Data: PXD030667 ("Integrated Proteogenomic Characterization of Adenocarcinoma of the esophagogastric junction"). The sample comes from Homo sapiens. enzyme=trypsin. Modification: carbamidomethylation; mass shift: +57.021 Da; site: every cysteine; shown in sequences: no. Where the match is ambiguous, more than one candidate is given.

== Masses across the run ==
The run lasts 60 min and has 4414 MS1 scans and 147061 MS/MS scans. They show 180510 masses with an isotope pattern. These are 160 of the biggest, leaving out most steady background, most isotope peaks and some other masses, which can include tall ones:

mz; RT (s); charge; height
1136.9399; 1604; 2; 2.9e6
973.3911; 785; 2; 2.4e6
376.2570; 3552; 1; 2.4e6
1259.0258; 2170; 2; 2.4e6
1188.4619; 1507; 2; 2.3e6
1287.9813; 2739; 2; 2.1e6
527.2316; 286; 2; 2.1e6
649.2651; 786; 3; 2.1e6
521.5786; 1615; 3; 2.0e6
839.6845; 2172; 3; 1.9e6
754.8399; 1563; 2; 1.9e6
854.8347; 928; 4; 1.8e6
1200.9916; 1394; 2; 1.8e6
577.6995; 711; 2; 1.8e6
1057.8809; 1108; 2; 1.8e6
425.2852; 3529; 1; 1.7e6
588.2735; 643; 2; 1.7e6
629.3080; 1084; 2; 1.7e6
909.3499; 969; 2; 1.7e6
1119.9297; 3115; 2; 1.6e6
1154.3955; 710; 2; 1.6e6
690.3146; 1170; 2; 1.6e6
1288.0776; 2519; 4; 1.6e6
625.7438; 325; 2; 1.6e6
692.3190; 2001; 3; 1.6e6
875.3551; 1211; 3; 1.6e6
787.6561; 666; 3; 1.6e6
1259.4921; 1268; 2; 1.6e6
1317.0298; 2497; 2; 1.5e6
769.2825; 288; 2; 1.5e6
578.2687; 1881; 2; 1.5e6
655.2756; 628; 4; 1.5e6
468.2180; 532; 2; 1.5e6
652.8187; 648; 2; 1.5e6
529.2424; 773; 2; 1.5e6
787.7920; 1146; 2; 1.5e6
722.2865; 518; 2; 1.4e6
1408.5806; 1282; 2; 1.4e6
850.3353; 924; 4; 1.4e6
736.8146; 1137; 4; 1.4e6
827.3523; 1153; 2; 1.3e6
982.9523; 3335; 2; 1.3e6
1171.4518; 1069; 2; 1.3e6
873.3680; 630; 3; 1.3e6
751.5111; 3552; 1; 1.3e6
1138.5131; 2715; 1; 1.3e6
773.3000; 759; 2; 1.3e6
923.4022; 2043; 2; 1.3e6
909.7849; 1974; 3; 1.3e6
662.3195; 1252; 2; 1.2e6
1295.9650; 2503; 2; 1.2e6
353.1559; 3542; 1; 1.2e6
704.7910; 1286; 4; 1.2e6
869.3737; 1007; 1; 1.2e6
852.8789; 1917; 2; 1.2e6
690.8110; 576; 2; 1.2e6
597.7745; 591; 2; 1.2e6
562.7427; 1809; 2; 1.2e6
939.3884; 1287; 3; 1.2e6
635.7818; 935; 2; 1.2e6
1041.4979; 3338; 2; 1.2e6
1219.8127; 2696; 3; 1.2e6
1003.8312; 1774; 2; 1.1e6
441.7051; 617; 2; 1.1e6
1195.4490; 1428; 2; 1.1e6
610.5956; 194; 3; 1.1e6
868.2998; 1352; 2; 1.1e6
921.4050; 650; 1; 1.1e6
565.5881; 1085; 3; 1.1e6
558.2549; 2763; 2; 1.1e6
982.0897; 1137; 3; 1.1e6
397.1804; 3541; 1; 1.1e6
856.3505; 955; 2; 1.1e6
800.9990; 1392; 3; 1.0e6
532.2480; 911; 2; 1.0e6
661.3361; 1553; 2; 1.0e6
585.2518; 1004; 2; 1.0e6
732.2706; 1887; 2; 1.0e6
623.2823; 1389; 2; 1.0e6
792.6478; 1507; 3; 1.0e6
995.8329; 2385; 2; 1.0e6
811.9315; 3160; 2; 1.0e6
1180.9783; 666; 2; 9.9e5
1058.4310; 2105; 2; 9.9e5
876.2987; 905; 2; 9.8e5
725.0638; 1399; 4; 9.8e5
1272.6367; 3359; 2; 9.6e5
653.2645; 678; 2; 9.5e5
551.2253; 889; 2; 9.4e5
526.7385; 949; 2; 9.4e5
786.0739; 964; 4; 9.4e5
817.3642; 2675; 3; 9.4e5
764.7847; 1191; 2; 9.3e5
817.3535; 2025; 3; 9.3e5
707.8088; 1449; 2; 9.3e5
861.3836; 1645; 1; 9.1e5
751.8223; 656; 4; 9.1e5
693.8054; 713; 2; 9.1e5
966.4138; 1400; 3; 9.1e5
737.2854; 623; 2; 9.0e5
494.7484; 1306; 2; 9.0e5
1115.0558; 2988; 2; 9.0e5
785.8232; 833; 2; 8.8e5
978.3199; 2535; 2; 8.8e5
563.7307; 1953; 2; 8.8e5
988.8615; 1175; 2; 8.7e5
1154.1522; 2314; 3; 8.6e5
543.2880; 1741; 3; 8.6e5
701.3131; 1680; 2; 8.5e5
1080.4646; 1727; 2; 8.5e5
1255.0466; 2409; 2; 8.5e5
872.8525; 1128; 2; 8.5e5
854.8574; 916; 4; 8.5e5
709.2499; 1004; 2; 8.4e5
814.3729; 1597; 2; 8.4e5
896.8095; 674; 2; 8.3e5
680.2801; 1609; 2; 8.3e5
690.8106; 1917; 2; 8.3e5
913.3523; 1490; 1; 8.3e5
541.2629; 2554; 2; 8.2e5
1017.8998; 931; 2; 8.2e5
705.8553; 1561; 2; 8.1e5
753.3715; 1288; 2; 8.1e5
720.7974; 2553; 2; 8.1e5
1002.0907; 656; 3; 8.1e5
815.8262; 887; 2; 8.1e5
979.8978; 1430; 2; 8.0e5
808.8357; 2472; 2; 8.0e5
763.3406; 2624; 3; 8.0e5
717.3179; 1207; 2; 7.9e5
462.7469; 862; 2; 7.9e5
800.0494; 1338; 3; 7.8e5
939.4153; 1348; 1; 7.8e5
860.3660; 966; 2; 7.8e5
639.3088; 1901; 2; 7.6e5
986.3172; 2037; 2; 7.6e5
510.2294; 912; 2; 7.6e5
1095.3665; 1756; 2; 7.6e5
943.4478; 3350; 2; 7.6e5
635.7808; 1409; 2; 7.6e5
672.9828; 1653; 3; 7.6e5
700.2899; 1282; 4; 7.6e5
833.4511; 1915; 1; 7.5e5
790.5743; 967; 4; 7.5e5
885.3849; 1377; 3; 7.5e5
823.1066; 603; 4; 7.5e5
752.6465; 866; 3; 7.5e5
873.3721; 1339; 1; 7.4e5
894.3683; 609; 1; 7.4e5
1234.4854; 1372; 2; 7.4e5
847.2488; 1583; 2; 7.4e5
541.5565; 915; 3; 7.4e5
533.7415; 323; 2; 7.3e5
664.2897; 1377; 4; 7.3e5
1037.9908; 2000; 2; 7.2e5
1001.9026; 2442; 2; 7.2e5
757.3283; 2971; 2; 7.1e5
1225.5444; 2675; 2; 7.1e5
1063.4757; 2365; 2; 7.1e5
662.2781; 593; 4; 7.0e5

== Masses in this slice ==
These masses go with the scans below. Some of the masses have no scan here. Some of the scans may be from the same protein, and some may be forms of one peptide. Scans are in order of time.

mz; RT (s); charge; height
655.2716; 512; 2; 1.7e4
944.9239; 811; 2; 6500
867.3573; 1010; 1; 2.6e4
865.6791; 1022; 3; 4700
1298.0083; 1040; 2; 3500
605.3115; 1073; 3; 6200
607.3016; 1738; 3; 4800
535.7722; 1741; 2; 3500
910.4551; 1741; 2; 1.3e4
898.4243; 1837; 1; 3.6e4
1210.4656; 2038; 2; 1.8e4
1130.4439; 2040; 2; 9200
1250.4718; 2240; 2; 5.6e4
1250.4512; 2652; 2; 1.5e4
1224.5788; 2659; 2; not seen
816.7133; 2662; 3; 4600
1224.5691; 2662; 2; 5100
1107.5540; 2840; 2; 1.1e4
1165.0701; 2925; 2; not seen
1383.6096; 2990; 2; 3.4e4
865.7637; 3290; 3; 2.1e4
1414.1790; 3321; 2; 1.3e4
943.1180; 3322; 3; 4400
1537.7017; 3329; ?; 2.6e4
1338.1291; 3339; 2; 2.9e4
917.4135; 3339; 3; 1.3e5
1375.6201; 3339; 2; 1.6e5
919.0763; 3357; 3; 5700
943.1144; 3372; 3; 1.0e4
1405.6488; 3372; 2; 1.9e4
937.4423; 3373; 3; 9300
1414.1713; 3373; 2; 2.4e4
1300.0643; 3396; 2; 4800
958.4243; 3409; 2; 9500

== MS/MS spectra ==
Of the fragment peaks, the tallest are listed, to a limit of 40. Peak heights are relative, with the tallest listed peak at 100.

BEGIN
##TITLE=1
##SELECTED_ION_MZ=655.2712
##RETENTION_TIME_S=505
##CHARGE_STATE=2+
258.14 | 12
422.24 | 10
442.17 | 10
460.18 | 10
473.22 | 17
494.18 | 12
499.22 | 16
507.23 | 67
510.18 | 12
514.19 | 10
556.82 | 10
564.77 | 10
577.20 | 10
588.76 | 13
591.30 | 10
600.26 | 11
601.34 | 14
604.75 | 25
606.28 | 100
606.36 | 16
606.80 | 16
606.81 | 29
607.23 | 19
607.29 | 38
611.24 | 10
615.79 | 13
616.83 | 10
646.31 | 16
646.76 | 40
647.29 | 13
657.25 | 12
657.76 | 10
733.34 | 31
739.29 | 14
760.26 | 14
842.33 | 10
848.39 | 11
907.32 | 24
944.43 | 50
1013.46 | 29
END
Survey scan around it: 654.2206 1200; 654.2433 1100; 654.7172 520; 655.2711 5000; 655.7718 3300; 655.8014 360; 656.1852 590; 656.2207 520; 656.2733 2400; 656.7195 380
Proposed peptides:
* TPS(ph)PNSNEQQK, near certain
Peaks accounted for: 646.31 = y5, 733.34 = y6, 944.43 = y8, 604.75 = y10++, 577.20 = b5, 907.32 = b8, 258.14 = y2-NH3, 1013.46 = y9-H3PO4, 507.23 = y9-H3PO4++, 760.26 = b7-H2O, 606.28 = parent-H3PO4++, 646.76 = parent-NH3++

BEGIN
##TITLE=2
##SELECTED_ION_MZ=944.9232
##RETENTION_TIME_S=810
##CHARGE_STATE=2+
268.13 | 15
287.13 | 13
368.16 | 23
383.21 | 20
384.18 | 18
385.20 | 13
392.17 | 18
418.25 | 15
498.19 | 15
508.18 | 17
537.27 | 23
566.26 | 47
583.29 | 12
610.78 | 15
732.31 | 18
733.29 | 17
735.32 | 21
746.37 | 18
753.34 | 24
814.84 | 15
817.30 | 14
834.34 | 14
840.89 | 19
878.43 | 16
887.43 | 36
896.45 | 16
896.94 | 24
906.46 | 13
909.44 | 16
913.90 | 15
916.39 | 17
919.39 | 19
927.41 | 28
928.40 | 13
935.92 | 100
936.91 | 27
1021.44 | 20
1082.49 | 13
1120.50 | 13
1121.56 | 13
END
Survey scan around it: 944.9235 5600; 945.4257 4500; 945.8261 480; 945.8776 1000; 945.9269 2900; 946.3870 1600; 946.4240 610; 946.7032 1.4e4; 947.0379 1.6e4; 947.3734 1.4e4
Proposed peptides:
* QPASAQSTPSTTPHSS(ph)PK, toss-up
* QPASAQSTPSTTPHS(ph)SPK, long shot
These differ only in where the modification sits.
Fragments explained for the first candidate: 498.19 = y4, 732.31 = y6, 1021.44 = y9, 753.34 = y14++, 384.18 = b4, 583.29 = b6, 537.27 = y5-H3PO4, 916.39 = y8-H2O, 1121.56 = y11-H3PO4, 566.26 = b6-NH3, 814.84 = b16-NH3++, 935.92 = parent-H2O++, 287.13 = internal SAQ

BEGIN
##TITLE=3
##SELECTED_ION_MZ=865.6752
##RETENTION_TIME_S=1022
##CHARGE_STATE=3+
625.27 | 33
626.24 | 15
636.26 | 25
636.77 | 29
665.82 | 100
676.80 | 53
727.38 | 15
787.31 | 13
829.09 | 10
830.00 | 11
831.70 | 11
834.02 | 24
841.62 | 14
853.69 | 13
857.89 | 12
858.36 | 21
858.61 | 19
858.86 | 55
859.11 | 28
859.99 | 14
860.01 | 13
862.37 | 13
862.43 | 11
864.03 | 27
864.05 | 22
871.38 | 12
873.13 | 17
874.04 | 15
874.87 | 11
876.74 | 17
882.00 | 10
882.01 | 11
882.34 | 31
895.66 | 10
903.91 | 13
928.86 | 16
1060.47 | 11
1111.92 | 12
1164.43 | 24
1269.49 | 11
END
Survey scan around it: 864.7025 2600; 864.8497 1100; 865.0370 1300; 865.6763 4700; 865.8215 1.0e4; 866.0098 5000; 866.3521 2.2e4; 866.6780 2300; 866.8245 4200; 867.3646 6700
Proposed peptides:
* RPSTAVDEEDEDSPSECHT(ph)PEK, long shot
* RPSTAVDEEDEDS(ph)PSECHTPEK, long shot
* RPSTAVDEEDEDSPS(ph)ECHTPEK, long shot
These differ only in where the modification sits.
Fragments explained for the first candidate: 1164.43 = y9, 626.24 = y10++, 727.38 = b7, 1111.92 = b19++, 860.01 = parent-NH3+++

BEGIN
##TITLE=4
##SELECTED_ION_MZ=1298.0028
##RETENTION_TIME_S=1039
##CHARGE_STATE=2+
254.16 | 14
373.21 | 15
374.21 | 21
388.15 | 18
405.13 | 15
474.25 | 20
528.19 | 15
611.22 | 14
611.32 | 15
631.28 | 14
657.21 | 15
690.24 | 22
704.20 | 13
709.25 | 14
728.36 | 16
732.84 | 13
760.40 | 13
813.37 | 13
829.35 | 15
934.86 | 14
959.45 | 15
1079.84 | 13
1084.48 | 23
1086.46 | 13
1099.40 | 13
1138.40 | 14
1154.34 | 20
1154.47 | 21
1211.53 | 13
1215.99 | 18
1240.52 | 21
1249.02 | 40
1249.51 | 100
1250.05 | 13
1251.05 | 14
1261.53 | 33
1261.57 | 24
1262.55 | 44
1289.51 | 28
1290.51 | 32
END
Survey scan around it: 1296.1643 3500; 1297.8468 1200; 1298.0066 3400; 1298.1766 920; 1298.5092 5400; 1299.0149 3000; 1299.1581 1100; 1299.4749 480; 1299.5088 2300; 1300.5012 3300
Proposed peptides: unknown

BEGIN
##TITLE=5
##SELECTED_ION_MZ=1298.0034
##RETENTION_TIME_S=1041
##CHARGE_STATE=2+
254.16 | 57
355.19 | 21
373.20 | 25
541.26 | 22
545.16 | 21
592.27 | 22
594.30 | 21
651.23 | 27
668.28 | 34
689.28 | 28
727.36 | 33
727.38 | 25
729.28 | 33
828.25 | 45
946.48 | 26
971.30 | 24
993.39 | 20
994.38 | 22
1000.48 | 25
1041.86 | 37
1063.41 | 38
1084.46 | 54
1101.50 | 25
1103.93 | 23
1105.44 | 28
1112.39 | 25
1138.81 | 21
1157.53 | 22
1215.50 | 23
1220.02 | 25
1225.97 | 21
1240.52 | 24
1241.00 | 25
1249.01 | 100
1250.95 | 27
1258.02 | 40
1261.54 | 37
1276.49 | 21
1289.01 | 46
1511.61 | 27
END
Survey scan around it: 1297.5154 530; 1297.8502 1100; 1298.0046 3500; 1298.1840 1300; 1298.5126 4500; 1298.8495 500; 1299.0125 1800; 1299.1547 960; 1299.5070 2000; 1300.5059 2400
Proposed peptides:
* RPSTAVDEEDEDS(ph)PSECHTPEK, toss-up
* RPS(ph)TAVDEEDEDSPSECHTPEK, long shot
These differ only in where the modification sits.
Fragments explained for the first candidate: 373.20 = y3, 1084.46 = y9, 1041.86 = y17++, 254.16 = b2, 727.38 = b7, 355.19 = y3-H2O, 594.30 = y5-NH3, 1249.01 = parent-H3PO4++, 1289.01 = parent-H2O++

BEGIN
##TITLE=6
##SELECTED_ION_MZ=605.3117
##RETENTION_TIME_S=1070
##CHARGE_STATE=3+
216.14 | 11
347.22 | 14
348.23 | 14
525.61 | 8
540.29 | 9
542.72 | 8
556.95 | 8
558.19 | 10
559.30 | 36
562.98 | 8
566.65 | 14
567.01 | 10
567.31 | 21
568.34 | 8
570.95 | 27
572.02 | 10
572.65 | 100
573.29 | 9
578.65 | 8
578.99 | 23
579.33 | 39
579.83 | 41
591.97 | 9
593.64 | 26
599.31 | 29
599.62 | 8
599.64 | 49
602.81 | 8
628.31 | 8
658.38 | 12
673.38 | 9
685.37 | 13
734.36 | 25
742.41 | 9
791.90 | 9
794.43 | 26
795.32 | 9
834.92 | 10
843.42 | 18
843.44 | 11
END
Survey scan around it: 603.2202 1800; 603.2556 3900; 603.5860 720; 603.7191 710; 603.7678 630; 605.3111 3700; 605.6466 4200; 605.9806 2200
Proposed peptides:
* KGPTRPPRPST(ph)PDLSK, toss-up
* KGPTRPPRPS(ph)TPDLSK, long shot
* KGPT(ph)RPPRPSTPDLSK, long shot
These differ only in where the modification sits.
Fragments explained for the first candidate: 559.30 = y5, 843.42 = y15++, 628.31 = b11++, 734.36 = b13++, 216.14 = y2-H2O, 540.29 = y10-H3PO4++, 794.43 = y15-H3PO4++, 834.92 = y15-NH3++, 579.33 = b11-H3PO4++, 685.37 = b13-H3PO4++, 572.65 = parent-H3PO4+++, 599.31 = parent-H2O+++, 599.64 = parent-NH3+++, 579.83 = b11-H3PO4++ isotope

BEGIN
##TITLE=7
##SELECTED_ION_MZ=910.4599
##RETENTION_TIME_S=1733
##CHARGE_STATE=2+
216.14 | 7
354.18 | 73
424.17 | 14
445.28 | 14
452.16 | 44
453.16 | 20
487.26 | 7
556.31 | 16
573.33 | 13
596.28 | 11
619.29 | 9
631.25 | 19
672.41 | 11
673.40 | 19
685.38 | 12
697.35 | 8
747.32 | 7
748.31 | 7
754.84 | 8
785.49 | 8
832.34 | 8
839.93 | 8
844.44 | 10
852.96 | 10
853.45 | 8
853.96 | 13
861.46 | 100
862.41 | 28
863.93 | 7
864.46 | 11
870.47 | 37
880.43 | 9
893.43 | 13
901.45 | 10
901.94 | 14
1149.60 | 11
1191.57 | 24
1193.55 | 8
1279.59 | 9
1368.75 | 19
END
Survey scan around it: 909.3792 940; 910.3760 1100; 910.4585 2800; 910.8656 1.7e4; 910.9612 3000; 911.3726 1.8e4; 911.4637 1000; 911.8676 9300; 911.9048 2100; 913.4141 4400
Proposed peptides:
* ARGS(ph)PPTSSNIVQGQIK, very likely
Peaks accounted for: 445.28 = y4, 573.33 = y5, 672.41 = y6, 785.49 = y7, 1368.75 = y13, 452.16 = b4, 747.32 = b7, 556.31 = y5-NH3, 354.18 = b4-H3PO4, 1149.60 = b12-H3PO4, 424.17 = a4, 861.46 = parent-H3PO4++, 901.45 = parent-H2O++, 901.94 = parent-NH3++

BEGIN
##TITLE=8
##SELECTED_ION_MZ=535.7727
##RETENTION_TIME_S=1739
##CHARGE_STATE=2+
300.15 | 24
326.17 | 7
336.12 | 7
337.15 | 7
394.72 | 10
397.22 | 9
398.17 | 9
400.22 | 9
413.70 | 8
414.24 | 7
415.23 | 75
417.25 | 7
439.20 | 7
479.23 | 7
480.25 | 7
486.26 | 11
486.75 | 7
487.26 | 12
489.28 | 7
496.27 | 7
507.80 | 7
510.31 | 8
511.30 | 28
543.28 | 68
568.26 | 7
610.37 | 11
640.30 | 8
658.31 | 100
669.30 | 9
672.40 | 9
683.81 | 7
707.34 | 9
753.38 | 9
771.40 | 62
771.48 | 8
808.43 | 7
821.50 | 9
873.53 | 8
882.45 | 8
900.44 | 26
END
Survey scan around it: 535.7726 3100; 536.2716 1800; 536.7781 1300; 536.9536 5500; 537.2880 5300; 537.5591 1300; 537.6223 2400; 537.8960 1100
Proposed peptides:
* GLELDGAPGGGK, near certain
Peaks accounted for: 415.23 = y5, 486.26 = y6, 543.28 = y7, 658.31 = y8, 771.40 = y9, 900.44 = y10, 300.15 = b3, 640.30 = y8-H2O

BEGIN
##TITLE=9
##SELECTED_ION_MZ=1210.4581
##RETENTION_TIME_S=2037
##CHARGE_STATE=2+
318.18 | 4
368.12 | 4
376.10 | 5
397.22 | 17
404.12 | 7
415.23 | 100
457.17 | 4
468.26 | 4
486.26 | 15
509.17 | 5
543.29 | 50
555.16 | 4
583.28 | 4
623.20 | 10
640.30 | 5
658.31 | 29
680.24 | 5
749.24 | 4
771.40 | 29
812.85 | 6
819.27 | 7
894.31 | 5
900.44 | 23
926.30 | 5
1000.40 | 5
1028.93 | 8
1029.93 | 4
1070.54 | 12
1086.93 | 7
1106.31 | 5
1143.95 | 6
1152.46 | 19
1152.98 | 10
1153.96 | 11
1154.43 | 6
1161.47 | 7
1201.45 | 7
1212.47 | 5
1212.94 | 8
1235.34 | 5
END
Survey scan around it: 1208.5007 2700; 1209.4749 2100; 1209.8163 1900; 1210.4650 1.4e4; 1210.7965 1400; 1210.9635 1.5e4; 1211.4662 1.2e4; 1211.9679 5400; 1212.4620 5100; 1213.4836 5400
Against scan 8, this peptide measures about 1349.37 Da heavier. Recurring here: scan 8's y5, y6, y7, y8, y9 and y10.
Proposed peptides:
* CSSSSGGGS(ph)SGDEDGLELDGAPGGGK, likely
* CSSSSGGGSS(ph)GDEDGLELDGAPGGGK, long shot
These differ only in where the modification sits.
Fragments explained for the first candidate: 318.18 = y4, 415.23 = y5, 486.26 = y6, 543.29 = y7, 658.31 = y8, 771.40 = y9, 900.44 = y10, 1070.54 = y12, 1086.93 = y24++, 509.17 = b5, 623.20 = b7, 680.24 = b8, 1106.31 = b12, 1235.34 = b13, 640.30 = y8-H2O, 404.12 = b4-H2O, 749.24 = b9-H3PO4, 1161.47 = parent-H3PO4++, 1201.45 = parent-H2O++

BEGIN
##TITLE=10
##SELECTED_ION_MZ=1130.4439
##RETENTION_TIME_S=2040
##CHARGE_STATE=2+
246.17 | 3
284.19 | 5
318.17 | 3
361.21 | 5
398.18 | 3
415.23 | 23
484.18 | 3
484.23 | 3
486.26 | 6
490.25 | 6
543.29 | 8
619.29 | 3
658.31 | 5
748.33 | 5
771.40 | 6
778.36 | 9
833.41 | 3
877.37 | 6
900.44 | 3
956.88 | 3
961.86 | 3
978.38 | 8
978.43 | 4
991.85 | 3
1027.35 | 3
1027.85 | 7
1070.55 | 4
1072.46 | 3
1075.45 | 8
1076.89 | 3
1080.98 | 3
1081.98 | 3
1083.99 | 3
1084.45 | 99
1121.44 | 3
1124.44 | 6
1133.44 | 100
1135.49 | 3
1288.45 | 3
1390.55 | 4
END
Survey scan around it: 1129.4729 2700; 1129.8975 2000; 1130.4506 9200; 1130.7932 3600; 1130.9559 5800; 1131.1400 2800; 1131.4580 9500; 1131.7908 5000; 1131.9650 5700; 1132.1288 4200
Proposed peptides:
* S(ph)SSSGGGSSGDEDGLELDGAPGGGK, long shot
* SSSSGGGSS(ph)GDEDGLELDGAPGGGK, long shot
* SSSSGGGS(ph)SGDEDGLELDGAPGGGK, long shot
* SSSS(ph)GGGSSGDEDGLELDGAPGGGK, long shot
These differ only in where the modification sits.
Fragments explained for the first candidate: 318.17 = y4, 415.23 = y5, 486.26 = y6, 543.29 = y7, 658.31 = y8, 771.40 = y9, 900.44 = y10, 1070.55 = y12, 1121.44 = parent-H2O++

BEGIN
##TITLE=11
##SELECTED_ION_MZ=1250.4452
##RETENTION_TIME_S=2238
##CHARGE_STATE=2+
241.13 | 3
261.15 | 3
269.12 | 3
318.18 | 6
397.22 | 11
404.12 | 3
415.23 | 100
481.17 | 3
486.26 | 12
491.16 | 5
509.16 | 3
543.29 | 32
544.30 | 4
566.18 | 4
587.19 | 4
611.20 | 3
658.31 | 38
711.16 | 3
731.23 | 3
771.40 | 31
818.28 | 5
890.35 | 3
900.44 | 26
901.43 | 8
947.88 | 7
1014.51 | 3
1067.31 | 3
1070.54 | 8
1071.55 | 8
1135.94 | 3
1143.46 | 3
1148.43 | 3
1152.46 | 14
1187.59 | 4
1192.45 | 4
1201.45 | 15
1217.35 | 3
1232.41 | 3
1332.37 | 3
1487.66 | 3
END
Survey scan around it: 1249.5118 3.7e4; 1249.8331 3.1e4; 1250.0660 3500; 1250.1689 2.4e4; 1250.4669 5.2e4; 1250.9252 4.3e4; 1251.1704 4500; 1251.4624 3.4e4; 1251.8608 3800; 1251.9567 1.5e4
Relative to scan 8, the neutral mass is about 1429.35 Da heavier. The peaks in common include that scan's y5, y6, y7, y8, y9 and y10.
Proposed peptides:
* CSSSSGGGS(ph)S(ph)GDEDGLELDGAPGGGK, near certain
Peaks accounted for: 261.15 = y3, 318.18 = y4, 415.23 = y5, 486.26 = y6, 543.29 = y7, 658.31 = y8, 771.40 = y9, 900.44 = y10, 1070.54 = y12, 509.16 = b5, 566.18 = b6, 890.35 = y19-H3PO4++, 404.12 = b4-H2O, 491.16 = b5-H2O, 1332.37 = b14-H3PO4, 1201.45 = parent-H3PO4++, 269.12 = internal PGGG, 1071.55 = y12 isotope

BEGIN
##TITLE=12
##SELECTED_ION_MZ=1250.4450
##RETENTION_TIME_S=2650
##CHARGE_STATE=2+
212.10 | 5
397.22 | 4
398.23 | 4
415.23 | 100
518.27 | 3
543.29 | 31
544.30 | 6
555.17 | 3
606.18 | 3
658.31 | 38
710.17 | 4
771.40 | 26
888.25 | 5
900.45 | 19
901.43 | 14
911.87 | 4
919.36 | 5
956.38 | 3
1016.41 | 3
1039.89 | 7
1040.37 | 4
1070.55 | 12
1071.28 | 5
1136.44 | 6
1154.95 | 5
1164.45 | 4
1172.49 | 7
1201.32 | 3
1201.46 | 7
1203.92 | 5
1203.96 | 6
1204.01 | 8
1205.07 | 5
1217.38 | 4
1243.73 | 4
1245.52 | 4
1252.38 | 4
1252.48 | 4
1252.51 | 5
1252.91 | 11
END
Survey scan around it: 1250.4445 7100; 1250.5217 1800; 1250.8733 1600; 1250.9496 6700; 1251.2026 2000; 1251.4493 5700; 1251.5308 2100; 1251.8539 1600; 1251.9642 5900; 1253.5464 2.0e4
Proposed peptides:
* CSSSSGGGS(ph)S(ph)GDEDGLELDGAPGGGK, long shot
* CS(ph)SSSGGGSS(ph)GDEDGLELDGAPGGGK, long shot
* CS(ph)SSSGGGS(ph)SGDEDGLELDGAPGGGK, long shot
* CSS(ph)SSGGGSS(ph)GDEDGLELDGAPGGGK, long shot
These differ only in where the modification sits.
Fragments explained for the first candidate: 415.23 = y5, 543.29 = y7, 658.31 = y8, 771.40 = y9, 900.45 = y10, 1070.55 = y12, 1039.89 = y22++, 1201.46 = parent-H3PO4++, 212.10 = internal PGG

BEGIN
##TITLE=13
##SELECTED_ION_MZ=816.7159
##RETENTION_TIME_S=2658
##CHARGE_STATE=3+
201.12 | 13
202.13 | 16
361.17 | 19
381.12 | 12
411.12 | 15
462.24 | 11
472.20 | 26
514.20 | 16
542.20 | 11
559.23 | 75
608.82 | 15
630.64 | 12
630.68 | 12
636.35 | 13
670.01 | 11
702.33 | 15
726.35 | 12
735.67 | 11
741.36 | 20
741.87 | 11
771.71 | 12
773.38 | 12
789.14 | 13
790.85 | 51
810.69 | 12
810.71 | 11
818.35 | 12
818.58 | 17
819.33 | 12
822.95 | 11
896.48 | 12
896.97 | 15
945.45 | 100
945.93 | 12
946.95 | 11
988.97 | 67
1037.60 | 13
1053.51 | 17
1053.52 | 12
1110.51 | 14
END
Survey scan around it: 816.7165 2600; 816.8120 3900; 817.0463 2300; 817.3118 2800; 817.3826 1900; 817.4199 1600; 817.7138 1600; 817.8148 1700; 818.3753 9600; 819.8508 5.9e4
Proposed peptides:
* DLDQSPLVSSSDS(ph)PPRPQPAFK, toss-up
* DLDQSPLVSSS(ph)DSPPRPQPAFK, long shot
* DLDQSPLVSS(ph)SDSPPRPQPAFK, long shot
These differ only in where the modification sits.
Fragments explained for the first candidate: 1037.60 = y9, 790.85 = y14++, 945.45 = y17++, 988.97 = y18++, 1110.51 = y20++, 472.20 = b4, 559.23 = b5, 741.87 = y14-H3PO4++, 896.48 = y17-H3PO4++, 542.20 = b5-NH3, 201.12 = a2, 810.71 = parent-H2O+++, 361.17 = internal VSSS

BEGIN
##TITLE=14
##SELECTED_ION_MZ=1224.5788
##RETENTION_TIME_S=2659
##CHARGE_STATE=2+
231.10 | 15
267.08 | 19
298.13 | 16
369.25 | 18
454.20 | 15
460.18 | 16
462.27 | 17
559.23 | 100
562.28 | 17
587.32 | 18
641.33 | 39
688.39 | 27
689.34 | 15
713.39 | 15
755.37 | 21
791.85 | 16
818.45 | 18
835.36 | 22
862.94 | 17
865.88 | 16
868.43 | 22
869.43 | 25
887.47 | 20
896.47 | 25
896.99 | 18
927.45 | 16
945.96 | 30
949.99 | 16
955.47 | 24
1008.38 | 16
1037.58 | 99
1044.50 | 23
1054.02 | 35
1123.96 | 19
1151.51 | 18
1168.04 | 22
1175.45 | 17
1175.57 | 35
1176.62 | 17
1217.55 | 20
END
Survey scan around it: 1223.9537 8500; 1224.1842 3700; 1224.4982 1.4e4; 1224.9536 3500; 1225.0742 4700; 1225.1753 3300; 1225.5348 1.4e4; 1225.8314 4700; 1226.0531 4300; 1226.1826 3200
Proposed peptides:
* DLDQSPLVSSSDS(ph)PPRPQPAFK, long shot
* DLDQSPLVSSS(ph)DSPPRPQPAFK, long shot
These differ only in where the modification sits.
Fragments explained for the first candidate: 462.27 = y4, 1037.58 = y9, 559.23 = b5, 868.43 = b8, 955.47 = b9, 1151.51 = b21++, 896.47 = y17-H3PO4++, 1044.50 = y19-NH3++, 454.20 = b4-H2O, 1175.57 = parent-H3PO4++

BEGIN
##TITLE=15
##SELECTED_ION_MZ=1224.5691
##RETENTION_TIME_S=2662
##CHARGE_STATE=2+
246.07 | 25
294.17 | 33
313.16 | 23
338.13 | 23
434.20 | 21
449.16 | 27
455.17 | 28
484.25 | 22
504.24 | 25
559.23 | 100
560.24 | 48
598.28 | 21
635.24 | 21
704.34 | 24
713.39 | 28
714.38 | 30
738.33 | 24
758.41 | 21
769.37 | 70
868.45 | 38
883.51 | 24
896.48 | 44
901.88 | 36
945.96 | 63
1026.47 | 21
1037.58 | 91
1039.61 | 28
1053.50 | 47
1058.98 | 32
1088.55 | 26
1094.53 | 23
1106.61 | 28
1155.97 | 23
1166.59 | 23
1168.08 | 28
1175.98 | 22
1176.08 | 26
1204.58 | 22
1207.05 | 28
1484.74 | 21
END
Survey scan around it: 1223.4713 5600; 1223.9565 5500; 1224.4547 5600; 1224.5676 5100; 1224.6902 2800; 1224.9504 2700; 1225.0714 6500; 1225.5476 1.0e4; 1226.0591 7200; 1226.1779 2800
Proposed peptides:
* DLDQSPLVSSSDS(ph)PPRPQPAFK, toss-up
Peaks accounted for: 1037.58 = y9, 1204.58 = y10, 559.23 = b5, 769.37 = b7, 868.45 = b8, 1106.61 = y10-H3PO4, 738.33 = y13-H2O++, 896.48 = y17-H3PO4++, 455.17 = b4-NH3

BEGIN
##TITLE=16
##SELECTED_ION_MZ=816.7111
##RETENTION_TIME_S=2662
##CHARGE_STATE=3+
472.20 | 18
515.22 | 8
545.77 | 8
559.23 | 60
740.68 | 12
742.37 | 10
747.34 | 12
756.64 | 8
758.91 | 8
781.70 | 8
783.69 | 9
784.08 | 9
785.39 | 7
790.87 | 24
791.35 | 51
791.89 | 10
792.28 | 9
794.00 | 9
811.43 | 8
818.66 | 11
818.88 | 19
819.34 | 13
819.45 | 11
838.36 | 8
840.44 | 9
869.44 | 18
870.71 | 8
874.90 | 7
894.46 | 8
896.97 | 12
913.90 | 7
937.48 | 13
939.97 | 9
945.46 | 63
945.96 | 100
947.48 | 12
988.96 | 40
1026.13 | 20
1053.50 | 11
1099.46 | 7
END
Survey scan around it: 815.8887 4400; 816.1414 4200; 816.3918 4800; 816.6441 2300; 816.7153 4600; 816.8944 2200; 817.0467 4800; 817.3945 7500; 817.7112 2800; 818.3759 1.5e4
Proposed peptides:
* DLDQSPLVSSSDS(ph)PPRPQPAFK, toss-up
* DLDQSPLVSSS(ph)DSPPRPQPAFK, long shot
These differ only in where the modification sits.
Fragments explained for the first candidate: 747.34 = y13++, 790.87 = y14++, 945.46 = y17++, 988.96 = y18++, 740.68 = y20+++, 472.20 = b4, 559.23 = b5, 939.97 = y18-H3PO4++, 945.96 = y17++ isotope

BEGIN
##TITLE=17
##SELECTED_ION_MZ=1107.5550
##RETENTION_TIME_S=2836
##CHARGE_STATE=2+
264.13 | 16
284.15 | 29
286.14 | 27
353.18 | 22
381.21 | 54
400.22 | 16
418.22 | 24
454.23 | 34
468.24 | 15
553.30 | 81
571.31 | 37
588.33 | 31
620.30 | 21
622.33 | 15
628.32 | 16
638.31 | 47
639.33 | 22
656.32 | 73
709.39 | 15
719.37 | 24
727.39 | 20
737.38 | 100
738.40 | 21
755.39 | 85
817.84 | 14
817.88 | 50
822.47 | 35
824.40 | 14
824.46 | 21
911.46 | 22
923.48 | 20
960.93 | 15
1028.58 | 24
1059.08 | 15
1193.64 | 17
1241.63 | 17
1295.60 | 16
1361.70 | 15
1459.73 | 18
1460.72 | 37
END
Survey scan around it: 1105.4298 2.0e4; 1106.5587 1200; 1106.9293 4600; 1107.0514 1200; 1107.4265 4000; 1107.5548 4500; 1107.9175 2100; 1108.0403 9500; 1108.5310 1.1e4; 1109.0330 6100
Proposed peptides:
* PSPVSSTVPAPS(ph)PLSAAAVSPSK, toss-up
* PSPVSSTVPAPSPLS(ph)AAAVSPSK, long shot
* PSPVSSTVPAPSPLSAAAVS(ph)PSK, long shot
* PSPVSSTVPAPSPLSAAAVSPS(ph)K, long shot
These differ only in where the modification sits.
Fragments explained for the first candidate: 418.22 = y4, 588.33 = y6, 1459.73 = y15, 381.21 = b4, 468.24 = b5, 656.32 = b7, 755.39 = b8, 923.48 = b10, 400.22 = y4-H2O, 571.31 = y6-NH3, 1193.64 = y13-H3PO4, 264.13 = b3-H2O, 638.31 = b7-H2O, 737.38 = b8-H2O, 628.32 = a7, 727.39 = a8

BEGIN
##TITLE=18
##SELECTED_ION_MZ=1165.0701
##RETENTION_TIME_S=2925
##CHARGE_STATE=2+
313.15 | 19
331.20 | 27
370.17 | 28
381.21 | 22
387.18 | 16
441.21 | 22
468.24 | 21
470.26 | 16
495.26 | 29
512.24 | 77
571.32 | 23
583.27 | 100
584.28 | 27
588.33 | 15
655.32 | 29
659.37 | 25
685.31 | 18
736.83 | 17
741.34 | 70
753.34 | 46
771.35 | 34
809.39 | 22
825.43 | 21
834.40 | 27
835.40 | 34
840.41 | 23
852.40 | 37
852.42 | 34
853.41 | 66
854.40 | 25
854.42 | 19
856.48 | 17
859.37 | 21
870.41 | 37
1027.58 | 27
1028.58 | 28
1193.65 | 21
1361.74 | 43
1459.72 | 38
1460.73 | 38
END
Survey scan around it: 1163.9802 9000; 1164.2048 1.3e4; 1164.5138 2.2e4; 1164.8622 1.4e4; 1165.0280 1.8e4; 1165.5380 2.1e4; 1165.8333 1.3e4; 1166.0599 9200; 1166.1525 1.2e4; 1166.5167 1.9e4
Proposed peptides:
* DPSPVSSTVPAPS(ph)PLSAAAVSPSK, likely
* DPSPVSSTVPAPSPLS(ph)AAAVSPSK, long shot
These differ only in where the modification sits.
Fragments explained for the first candidate: 331.20 = y3, 588.33 = y6, 659.37 = y7, 1027.58 = y11, 1459.72 = y15, 583.27 = b6, 771.35 = b8, 870.41 = b9, 571.32 = y6-NH3, 1193.65 = y13-H3PO4, 1361.74 = y15-H3PO4, 753.34 = b8-H2O, 852.42 = b9-H2O, 381.21 = internal PSPV, 468.24 = internal PSPVS, 1028.58 = y11 isotope, 1460.73 = y15 isotope

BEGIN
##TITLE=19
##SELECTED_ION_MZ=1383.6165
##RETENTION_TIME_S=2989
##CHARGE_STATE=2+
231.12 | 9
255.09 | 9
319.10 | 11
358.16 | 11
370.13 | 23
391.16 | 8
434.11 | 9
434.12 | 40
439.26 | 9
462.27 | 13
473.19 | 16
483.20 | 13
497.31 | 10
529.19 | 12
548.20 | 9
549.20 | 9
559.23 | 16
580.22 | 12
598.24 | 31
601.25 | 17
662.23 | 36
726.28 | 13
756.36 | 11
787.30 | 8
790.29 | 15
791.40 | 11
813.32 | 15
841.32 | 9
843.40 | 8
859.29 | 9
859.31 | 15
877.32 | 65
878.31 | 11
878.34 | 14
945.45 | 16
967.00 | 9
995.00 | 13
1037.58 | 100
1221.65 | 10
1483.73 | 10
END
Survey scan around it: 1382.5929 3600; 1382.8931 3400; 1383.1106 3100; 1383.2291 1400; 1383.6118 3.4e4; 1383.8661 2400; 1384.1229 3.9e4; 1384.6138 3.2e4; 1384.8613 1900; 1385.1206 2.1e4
Proposed peptides:
* (ac)-M(ox)EDLDQSPLVSSSDS(ph)PPRPQPAFK, likely
* (ac)-M(ox)EDLDQSPLVSSS(ph)DSPPRPQPAFK, long shot
* (ac)-M(ox)EDLDQSPLVS(ph)SSDSPPRPQPAFK, long shot
These differ only in where the modification sits.
Fragments explained for the first candidate: 462.27 = y4, 1037.58 = y9, 945.45 = y17++, 319.10 = b2, 434.12 = b3, 662.23 = b5, 790.29 = b6, 877.32 = b7, 1221.65 = y11-H3PO4, 791.40 = y15-H3PO4++, 370.13 = b3-CH4SO, 483.20 = b4-CH4SO, 529.19 = b4-H2O, 598.24 = b5-CH4SO, 813.32 = b7-CH4SO, 859.31 = b7-H2O, 358.16 = internal EDL

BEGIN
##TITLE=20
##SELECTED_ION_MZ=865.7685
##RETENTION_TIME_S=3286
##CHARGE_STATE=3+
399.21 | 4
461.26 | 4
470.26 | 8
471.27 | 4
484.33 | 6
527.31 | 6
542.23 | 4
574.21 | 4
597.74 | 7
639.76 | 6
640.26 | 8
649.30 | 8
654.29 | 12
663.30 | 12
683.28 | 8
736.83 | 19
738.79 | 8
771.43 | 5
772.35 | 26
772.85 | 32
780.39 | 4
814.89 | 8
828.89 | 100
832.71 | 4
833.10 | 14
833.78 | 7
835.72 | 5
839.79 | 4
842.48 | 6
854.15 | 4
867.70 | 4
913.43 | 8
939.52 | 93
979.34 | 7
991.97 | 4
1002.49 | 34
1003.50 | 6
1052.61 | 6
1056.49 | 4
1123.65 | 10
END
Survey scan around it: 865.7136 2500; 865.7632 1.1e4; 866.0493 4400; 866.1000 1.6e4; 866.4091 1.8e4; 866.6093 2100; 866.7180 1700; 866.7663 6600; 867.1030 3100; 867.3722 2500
Proposed peptides:
* RRGS(ph)SGSVDETLFALPAASEPVIR, long shot
* RRGSS(ph)GSVDETLFALPAASEPVIR, long shot
* RRGSSGS(ph)VDETLFALPAASEPVIR, long shot
* RRGSSGSVDET(ph)LFALPAASEPVIR, long shot
These differ only in where the modification sits.
Fragments explained for the first candidate: 484.33 = y4, 771.43 = y7, 842.48 = y8, 939.52 = y9, 470.26 = y9++, 1052.61 = y10, 1123.65 = y11, 663.30 = b12++, 736.83 = b13++, 772.35 = b14++, 828.89 = b15++, 991.97 = b19++, 1056.49 = b20++, 461.26 = y9-H2O++, 597.74 = b11-H2O++, 654.29 = b12-H2O++, 833.10 = parent-H3PO4+++, 772.85 = b14++ isotope

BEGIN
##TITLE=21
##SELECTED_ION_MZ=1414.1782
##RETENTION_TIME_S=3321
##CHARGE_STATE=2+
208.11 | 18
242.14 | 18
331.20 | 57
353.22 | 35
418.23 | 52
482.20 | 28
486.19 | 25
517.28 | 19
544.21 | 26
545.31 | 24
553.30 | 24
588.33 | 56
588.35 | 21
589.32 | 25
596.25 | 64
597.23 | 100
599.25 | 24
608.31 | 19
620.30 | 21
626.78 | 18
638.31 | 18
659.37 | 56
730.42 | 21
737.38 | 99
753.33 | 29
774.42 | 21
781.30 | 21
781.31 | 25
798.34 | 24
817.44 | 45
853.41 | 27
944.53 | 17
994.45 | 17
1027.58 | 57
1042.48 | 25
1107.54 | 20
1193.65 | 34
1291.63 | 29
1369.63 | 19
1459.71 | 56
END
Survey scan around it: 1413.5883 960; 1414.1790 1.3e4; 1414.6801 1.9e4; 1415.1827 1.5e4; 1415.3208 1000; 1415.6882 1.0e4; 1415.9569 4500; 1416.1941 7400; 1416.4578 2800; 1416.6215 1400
Proposed peptides:
* QPSWDPSPVSSTVPAPS(ph)PLSAAAVSPSK, very likely
Peaks accounted for: 331.20 = y3, 418.23 = y4, 588.33 = y6, 659.37 = y7, 730.42 = y8, 817.44 = y9, 1027.58 = y11, 1291.63 = y13, 1459.71 = y15, 1107.54 = y23++, 798.34 = b7, 994.45 = b9, 1193.65 = y13-H3PO4, 208.11 = b2-H2O, 482.20 = b4-NH3, 596.25 = b5-H2O, 597.23 = b5-NH3, 781.31 = b7-NH3, 486.19 = internal PSWD

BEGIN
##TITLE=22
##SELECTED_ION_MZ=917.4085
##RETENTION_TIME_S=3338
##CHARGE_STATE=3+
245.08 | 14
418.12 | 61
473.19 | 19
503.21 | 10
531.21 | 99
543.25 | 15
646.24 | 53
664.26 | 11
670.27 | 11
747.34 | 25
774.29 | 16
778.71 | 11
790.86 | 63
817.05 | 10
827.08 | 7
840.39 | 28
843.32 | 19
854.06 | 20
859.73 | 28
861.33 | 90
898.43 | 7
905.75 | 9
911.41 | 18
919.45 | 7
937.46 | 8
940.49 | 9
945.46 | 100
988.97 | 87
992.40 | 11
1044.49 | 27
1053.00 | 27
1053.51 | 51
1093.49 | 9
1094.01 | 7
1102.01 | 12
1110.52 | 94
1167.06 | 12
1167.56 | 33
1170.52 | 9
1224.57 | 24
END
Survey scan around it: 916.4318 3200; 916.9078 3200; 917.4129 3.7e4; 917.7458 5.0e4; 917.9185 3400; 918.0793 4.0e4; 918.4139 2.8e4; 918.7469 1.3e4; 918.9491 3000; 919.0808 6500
Proposed peptides:
* (ac)-MEDLDQSPLVSSSDS(ph)PPRPQPAFK, likely
* (ac)-MEDLDQSPLVSSS(ph)DSPPRPQPAFK, long shot
* (ac)-MEDLDQSPLVSS(ph)SDSPPRPQPAFK, long shot
These differ only in where the modification sits.
Fragments explained for the first candidate: 747.34 = y13++, 790.86 = y14++, 840.39 = y15++, 945.46 = y17++, 988.97 = y18++, 1053.00 = y19++, 1110.52 = y20++, 1167.06 = y21++, 1224.57 = y22++, 859.73 = y23+++, 418.12 = b3, 531.21 = b4, 646.24 = b5, 774.29 = b6, 861.33 = b7, 1170.52 = b10, 1044.49 = y19-NH3++, 1102.01 = y20-NH3++, 843.32 = b7-H2O, 911.41 = parent-H2O+++, 245.08 = internal ED, 473.19 = internal EDLD, 1053.51 = y19++ isotope, 1167.56 = y21++ isotope

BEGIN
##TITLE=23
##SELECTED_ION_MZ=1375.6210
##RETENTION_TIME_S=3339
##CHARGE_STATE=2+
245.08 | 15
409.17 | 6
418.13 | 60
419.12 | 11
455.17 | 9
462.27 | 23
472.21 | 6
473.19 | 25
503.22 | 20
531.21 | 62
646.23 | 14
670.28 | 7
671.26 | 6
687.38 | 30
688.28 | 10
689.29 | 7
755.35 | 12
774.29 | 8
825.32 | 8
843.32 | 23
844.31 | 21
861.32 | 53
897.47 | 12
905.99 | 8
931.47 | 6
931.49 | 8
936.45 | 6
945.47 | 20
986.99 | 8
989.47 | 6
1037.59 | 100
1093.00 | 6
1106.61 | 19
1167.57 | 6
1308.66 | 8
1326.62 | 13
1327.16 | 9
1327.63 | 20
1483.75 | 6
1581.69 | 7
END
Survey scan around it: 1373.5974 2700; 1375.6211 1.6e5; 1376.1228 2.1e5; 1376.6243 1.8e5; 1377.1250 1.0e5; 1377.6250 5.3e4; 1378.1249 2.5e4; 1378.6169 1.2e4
Proposed peptides:
* (ac)-MEDLDQSPLVSSSDS(ph)PPRPQPAFK, very likely
Peaks accounted for: 462.27 = y4, 687.38 = y6, 1037.59 = y9, 945.47 = y17++, 418.13 = b3, 531.21 = b4, 646.23 = b5, 774.29 = b6, 861.32 = b7, 1106.61 = y10-H3PO4, 1308.66 = y12-H3PO4, 936.45 = y17-H2O++, 843.32 = b7-H2O, 844.31 = b7-NH3, 503.22 = a4, 1326.62 = parent-H3PO4++

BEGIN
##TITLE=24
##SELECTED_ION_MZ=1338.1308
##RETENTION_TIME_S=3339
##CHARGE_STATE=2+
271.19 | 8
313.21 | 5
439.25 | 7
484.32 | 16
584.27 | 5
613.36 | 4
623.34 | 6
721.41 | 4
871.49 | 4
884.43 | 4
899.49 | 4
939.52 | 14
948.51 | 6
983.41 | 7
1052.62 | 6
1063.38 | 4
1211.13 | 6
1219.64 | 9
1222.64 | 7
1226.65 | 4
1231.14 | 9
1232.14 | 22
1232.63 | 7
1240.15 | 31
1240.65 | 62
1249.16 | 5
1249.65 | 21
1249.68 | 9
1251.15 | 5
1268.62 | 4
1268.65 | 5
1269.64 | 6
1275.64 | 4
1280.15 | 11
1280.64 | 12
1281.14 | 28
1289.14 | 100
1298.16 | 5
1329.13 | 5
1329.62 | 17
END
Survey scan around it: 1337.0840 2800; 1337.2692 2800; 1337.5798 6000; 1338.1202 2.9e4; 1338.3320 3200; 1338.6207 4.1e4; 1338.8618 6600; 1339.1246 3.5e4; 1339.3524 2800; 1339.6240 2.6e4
Proposed peptides:
* RRGS(ph)SGSVDET(ph)LFALPAASEPVIR, long shot
* RRGSS(ph)GSVDET(ph)LFALPAASEPVIR, long shot
* RRGSSGS(ph)VDET(ph)LFALPAASEPVIR, long shot
* RRGS(ph)S(ph)GSVDETLFALPAASEPVIR, long shot
These differ only in where the modification sits.
Fragments explained for the first candidate: 484.32 = y4, 613.36 = y5, 939.52 = y9, 1052.62 = y10, 313.21 = b2, 439.25 = b4-H3PO4, 884.43 = b9-H3PO4, 1289.14 = parent-H3PO4++, 1329.13 = parent-H2O++, 1329.62 = parent-NH3++

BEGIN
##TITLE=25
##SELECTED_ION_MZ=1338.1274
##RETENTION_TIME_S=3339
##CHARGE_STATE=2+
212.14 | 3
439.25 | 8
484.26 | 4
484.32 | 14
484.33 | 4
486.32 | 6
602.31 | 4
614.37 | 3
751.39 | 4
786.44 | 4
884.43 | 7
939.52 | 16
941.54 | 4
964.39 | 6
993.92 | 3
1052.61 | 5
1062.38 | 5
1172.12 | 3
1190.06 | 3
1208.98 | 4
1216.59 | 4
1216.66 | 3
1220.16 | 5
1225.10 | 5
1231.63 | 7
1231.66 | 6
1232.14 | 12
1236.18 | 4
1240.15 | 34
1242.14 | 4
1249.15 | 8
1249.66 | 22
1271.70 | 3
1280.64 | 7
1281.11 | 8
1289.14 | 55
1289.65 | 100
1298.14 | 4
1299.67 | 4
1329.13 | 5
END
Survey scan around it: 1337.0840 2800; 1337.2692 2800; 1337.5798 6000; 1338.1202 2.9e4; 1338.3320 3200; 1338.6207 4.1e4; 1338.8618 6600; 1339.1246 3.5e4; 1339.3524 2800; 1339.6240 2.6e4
Proposed peptides:
* RRGS(ph)S(ph)GSVDETLFALPAASEPVIR, long shot
* RRGS(ph)SGS(ph)VDETLFALPAASEPVIR, long shot
* RRGSS(ph)GS(ph)VDETLFALPAASEPVIR, long shot
These differ only in where the modification sits.
Fragments explained for the first candidate: 484.33 = y4, 939.52 = y9, 1052.61 = y10, 1062.38 = b9, 439.25 = b4-H3PO4, 964.39 = b9-H3PO4, 1289.14 = parent-H3PO4++, 1329.13 = parent-H2O++, 1289.65 = parent-H3PO4++ isotope

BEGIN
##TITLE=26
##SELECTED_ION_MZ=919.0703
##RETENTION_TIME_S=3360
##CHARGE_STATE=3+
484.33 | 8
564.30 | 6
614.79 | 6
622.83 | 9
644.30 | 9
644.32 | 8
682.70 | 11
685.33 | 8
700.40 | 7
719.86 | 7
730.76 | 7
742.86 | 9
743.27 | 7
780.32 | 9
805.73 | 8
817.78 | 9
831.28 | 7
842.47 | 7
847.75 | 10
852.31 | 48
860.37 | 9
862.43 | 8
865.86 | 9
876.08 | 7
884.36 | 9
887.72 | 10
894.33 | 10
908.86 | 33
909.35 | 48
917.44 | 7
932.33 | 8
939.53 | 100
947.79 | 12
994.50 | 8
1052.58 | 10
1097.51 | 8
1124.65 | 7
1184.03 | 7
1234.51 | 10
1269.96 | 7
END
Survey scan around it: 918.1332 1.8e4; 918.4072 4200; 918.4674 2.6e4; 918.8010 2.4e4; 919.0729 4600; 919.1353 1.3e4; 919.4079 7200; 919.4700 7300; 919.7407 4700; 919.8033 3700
Proposed peptides:
* RRGS(ph)S(ph)GS(ph)VDETLFALPAASEPVIR, long shot
* RRGS(ph)S(ph)GSVDET(ph)LFALPAASEPVIR, long shot
* RRGS(ph)SGS(ph)VDET(ph)LFALPAASEPVIR, long shot
* RRGSS(ph)GS(ph)VDET(ph)LFALPAASEPVIR, long shot
These differ only in where the modification sits.
Fragments explained for the first candidate: 484.33 = y4, 700.40 = y6, 842.47 = y8, 939.53 = y9, 743.27 = b12++, 852.31 = b14++, 908.86 = b15++, 1234.51 = b22++, 909.35 = b15++ isotope

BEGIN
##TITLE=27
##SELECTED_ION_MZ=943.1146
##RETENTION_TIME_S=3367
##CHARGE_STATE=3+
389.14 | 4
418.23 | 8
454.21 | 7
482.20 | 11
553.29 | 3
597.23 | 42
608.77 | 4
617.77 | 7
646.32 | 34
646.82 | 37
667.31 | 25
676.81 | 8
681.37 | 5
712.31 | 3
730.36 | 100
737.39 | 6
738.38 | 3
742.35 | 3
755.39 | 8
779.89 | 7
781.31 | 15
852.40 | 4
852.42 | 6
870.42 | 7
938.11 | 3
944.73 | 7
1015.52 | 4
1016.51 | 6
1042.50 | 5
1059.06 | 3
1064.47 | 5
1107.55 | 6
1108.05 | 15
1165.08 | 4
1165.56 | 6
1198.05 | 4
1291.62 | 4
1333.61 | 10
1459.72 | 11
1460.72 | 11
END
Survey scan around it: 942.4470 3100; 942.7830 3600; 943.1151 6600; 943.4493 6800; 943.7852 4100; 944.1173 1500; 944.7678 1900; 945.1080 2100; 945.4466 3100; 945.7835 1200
The same neutral mass as scan 21, in a different charge state. A modification may sit on another residue here, which would move the fragments between the two sites. The peaks in common include that scan's y4, y13 and y15.
Proposed peptides:
* QPSWDPSPVSSTVPAPSPLS(ph)AAAVSPSK, toss-up
* QPSWDPSPVSSTVPAPSPLSAAAVS(ph)PSK, long shot
* QPSWDPSPVSSTVPAPS(ph)PLSAAAVSPSK, long shot
These differ only in where the modification sits.
Fragments explained for the first candidate: 418.23 = y4, 1107.55 = y11, 1291.62 = y13, 646.32 = y13++, 1459.72 = y15, 730.36 = y15++, 779.89 = y16++, 1015.52 = y21++, 1165.08 = y24++, 681.37 = y15-H3PO4++, 482.20 = b4-NH3, 597.23 = b5-NH3, 781.31 = b7-NH3, 1064.47 = b10-NH3, 646.82 = y13++ isotope, 1460.72 = y15 isotope

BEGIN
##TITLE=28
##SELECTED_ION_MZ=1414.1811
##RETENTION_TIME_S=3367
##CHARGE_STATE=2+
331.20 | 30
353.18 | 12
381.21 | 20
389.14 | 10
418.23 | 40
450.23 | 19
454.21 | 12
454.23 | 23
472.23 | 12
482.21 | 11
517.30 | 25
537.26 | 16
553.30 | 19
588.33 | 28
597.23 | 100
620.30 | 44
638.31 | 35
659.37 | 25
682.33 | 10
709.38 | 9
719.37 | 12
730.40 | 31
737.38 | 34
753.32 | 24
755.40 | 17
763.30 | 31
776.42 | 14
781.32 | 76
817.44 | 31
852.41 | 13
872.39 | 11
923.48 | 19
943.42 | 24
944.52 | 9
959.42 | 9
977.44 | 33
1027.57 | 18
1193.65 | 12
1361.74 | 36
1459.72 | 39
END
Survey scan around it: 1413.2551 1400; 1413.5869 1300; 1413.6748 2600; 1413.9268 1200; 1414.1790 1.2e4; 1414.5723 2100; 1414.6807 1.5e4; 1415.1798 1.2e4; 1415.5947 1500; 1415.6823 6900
The same precursor as scan 21. The peaks in common include scan 21's y3, y4, y6, y7, y8, y9, y11 and y15.
Proposed peptides:
* QPSWDPSPVSSTVPAPS(ph)PLSAAAVSPSK, very likely
Peaks accounted for: 331.20 = y3, 418.23 = y4, 517.30 = y5, 588.33 = y6, 659.37 = y7, 730.40 = y8, 817.44 = y9, 1027.57 = y11, 1459.72 = y15, 1193.65 = y13-H3PO4, 1361.74 = y15-H3PO4, 482.21 = b4-NH3, 597.23 = b5-NH3, 781.32 = b7-NH3, 977.44 = b9-NH3, 381.21 = internal PSPV, 389.14 = internal SWD

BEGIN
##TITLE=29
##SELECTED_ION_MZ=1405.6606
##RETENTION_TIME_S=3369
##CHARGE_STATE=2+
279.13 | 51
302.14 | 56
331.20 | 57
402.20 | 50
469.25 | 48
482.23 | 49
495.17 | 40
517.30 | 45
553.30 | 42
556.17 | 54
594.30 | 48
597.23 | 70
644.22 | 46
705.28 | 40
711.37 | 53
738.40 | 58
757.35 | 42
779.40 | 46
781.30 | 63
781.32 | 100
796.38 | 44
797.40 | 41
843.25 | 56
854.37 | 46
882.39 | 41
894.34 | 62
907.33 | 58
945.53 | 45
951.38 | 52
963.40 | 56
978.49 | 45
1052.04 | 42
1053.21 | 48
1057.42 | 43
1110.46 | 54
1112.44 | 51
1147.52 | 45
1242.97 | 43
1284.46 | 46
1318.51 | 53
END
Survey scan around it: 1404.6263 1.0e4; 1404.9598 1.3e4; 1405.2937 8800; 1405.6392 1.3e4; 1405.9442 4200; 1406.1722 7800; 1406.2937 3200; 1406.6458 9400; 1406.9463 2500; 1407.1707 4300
Proposed peptides:
* (pyro)-QPSWDPSPVSSTVPAPSPLSAAAVS(ph)PSK, long shot
* (pyro)-QPSWDPSPVSSTVPAPSPLS(ph)AAAVSPSK, long shot
* (pyro)-QPSWDPSPVSSTVPAPS(ph)PLSAAAVSPSK, long shot
These differ only in where the modification sits.
Fragments explained for the first candidate: 331.20 = y3, 597.23 = b5, 781.32 = b7

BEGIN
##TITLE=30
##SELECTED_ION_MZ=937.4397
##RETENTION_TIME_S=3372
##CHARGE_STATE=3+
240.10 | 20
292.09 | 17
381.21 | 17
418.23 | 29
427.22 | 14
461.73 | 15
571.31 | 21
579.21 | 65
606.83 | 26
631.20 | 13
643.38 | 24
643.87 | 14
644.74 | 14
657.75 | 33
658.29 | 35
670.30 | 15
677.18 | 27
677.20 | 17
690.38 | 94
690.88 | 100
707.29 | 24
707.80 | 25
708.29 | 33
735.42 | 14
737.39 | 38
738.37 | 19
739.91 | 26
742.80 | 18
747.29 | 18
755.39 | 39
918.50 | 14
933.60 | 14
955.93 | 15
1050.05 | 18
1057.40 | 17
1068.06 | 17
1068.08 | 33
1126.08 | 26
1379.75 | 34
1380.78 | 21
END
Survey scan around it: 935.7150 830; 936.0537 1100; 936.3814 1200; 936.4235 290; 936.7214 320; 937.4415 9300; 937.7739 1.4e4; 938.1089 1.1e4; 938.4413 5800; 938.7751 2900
Proposed peptides:
* (pyro)-QPS(ph)WDPSPVSSTVPAPSPLSAAAVSPSK, toss-up
Peaks accounted for: 418.23 = y4, 1379.75 = y15, 690.38 = y15++, 739.91 = y16++, 677.20 = b5, 1057.40 = b9, 571.31 = y6-NH3, 918.50 = y20-NH3++, 579.21 = b5-H3PO4, 381.21 = internal PSPV, 690.88 = y15++ isotope

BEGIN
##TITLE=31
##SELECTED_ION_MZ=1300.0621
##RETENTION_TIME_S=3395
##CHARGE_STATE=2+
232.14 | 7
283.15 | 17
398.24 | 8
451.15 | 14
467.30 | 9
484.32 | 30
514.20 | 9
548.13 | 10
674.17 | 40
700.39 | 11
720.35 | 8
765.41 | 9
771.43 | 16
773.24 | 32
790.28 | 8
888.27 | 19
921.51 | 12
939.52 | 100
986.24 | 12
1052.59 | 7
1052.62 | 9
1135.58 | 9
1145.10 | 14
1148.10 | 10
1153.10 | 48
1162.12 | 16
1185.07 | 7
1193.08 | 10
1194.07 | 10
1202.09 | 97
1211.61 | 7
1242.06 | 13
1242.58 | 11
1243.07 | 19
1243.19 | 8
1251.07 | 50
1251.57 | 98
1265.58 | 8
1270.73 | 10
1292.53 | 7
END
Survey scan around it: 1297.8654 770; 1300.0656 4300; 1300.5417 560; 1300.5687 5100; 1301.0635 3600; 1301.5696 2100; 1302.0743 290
Proposed peptides:
* RGS(ph)S(ph)GS(ph)VDETLFALPAASEPVIR, near certain
Peaks accounted for: 484.32 = y4, 700.39 = y6, 771.43 = y7, 939.52 = y9, 1052.62 = y10, 1270.73 = y12, 548.13 = b4, 986.24 = b8, 467.30 = y4-NH3, 921.51 = y9-H2O, 283.15 = b3-H3PO4, 674.17 = b6-H3PO4, 773.24 = b7-H3PO4, 888.27 = b8-H3PO4, 1251.07 = parent-H3PO4++, 1251.57 = parent-H3PO4++ isotope

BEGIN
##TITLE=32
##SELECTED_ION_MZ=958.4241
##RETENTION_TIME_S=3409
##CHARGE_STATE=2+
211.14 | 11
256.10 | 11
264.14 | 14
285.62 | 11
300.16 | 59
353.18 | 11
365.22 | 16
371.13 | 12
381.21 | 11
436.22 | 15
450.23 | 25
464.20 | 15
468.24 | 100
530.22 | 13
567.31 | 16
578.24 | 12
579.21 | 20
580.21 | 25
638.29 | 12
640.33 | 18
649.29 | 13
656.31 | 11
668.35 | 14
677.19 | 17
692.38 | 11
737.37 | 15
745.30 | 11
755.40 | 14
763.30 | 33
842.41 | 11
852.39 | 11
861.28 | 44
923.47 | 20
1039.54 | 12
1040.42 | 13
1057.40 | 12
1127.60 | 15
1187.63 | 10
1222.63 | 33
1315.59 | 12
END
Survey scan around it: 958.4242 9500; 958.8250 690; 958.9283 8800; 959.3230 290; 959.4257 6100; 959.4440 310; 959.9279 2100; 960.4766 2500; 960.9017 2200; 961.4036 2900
Proposed peptides:
* QPS(ph)WDPSPVSSTVPAPSP, toss-up
* QPSWDPS(ph)PVSSTVPAPSP, long shot
These differ only in where the modification sits.
Fragments explained for the first candidate: 300.16 = y3, 468.24 = y5, 567.31 = y6, 668.35 = y7, 755.40 = y8, 1222.63 = y13, 353.18 = y4-H2O, 450.23 = y5-H2O, 737.37 = y8-H2O, 923.47 = y10-H2O, 677.19 = b5-NH3, 861.28 = b7-NH3, 1057.40 = b9-NH3

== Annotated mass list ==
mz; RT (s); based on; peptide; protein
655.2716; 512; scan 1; TPS(ph)PNSNEQQK; DEF6
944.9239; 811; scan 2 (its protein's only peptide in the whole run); QPASAQSTPSTTPHSS(ph)PK (site uncertain); KIAA1191 (rests on one peptide)
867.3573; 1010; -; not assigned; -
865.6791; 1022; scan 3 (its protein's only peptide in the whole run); RPSTAVDEEDEDSPSECHT(ph)PEK (only a guess); AREL1, if the peptide is right (rests on one peptide)
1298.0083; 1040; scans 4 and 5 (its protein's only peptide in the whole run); RPSTAVDEEDEDS(ph)PSECHTPEK (only a guess); AREL1, if the peptide is right (rests on one peptide)
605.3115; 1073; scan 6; KGPTRPPRPST(ph)PDLSK (site uncertain); WDR7
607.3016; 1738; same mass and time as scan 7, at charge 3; ARGS(ph)PPTSSNIVQGQIK; WDR7
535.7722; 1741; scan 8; GLELDGAPGGGK; RCC2
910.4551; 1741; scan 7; ARGS(ph)PPTSSNIVQGQIK; WDR7
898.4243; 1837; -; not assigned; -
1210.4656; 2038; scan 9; CSSSSGGGS(ph)SGDEDGLELDGAPGGGK (site uncertain); RCC2
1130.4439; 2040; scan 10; S(ph)SSSGGGSSGDEDGLELDGAPGGGK (only a guess); RCC2, if the peptide is right
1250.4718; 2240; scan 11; CSSSSGGGS(ph)S(ph)GDEDGLELDGAPGGGK; RCC2
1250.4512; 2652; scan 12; CSSSSGGGS(ph)S(ph)GDEDGLELDGAPGGGK (only a guess); RCC2, if the peptide is right
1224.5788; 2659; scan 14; DLDQSPLVSSSDS(ph)PPRPQPAFK (only a guess); RTN4, if the peptide is right
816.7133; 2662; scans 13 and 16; DLDQSPLVSSSDS(ph)PPRPQPAFK (only a guess); RTN4, if the peptide is right
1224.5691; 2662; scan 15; DLDQSPLVSSSDS(ph)PPRPQPAFK (uncertain); RTN4, if the peptide is right
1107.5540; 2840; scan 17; PSPVSSTVPAPS(ph)PLSAAAVSPSK (site uncertain); RTN4
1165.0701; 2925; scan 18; DPSPVSSTVPAPS(ph)PLSAAAVSPSK (site uncertain); RTN4
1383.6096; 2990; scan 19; (ac)-M(ox)EDLDQSPLVSSSDS(ph)PPRPQPAFK (site uncertain); RTN4
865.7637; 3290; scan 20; RRGS(ph)SGSVDETLFALPAASEPVIR (site uncertain); RTN4
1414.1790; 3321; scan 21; QPSWDPSPVSSTVPAPS(ph)PLSAAAVSPSK; RTN4
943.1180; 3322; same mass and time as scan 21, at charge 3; QPSWDPSPVSSTVPAPS(ph)PLSAAAVSPSK; RTN4
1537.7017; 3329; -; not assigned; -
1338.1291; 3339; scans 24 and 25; RRGS(ph)SGSVDET(ph)LFALPAASEPVIR (only a guess); RTN4, if the peptide is right
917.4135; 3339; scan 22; (ac)-MEDLDQSPLVSSSDS(ph)PPRPQPAFK (site uncertain); RTN4
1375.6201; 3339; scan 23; (ac)-MEDLDQSPLVSSSDS(ph)PPRPQPAFK; RTN4
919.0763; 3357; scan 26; RRGS(ph)S(ph)GS(ph)VDETLFALPAASEPVIR (site uncertain); RTN4
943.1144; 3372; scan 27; QPSWDPSPVSSTVPAPSPLS(ph)AAAVSPSK (site uncertain); RTN4
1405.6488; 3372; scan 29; (pyro)-QPSWDPSPVSSTVPAPSPLSAAAVS(ph)PSK (only a guess); RTN4, if the peptide is right
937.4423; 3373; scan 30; (pyro)-QPS(ph)WDPSPVSSTVPAPSPLSAAAVSPSK (uncertain); RTN4, if the peptide is right
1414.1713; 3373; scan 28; QPSWDPSPVSSTVPAPS(ph)PLSAAAVSPSK; RTN4
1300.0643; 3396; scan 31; RGS(ph)S(ph)GS(ph)VDETLFALPAASEPVIR; RTN4
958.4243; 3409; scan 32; QPS(ph)WDPSPVSSTVPAPSP (site uncertain); RTN4

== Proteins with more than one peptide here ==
- Scans 6 and 7: 2 peptides of WD repeat-containing protein 7 (WDR7, Q9Y4E6). These scans cover residues 916-948 of its 1490 residues.
- Scans 8, 9 and 11: 2 peptides of Protein RCC2 (RCC2, Q9P258). These scans cover residues 42-67 of its 522 residues. Scans 10 and 12 may belong here too.
- Scans 17, 18, 19, 20, 21, 22, 23, 26, 27, 28, 31 and 32: 7 peptides of Reticulon-4 (RTN4, Q9NQC3). These scans cover residues 1-24, 105-132 and 178-201 of its 1192 residues. Scans 13, 14, 15, 16, 24, 25, 29 and 30 may belong here too.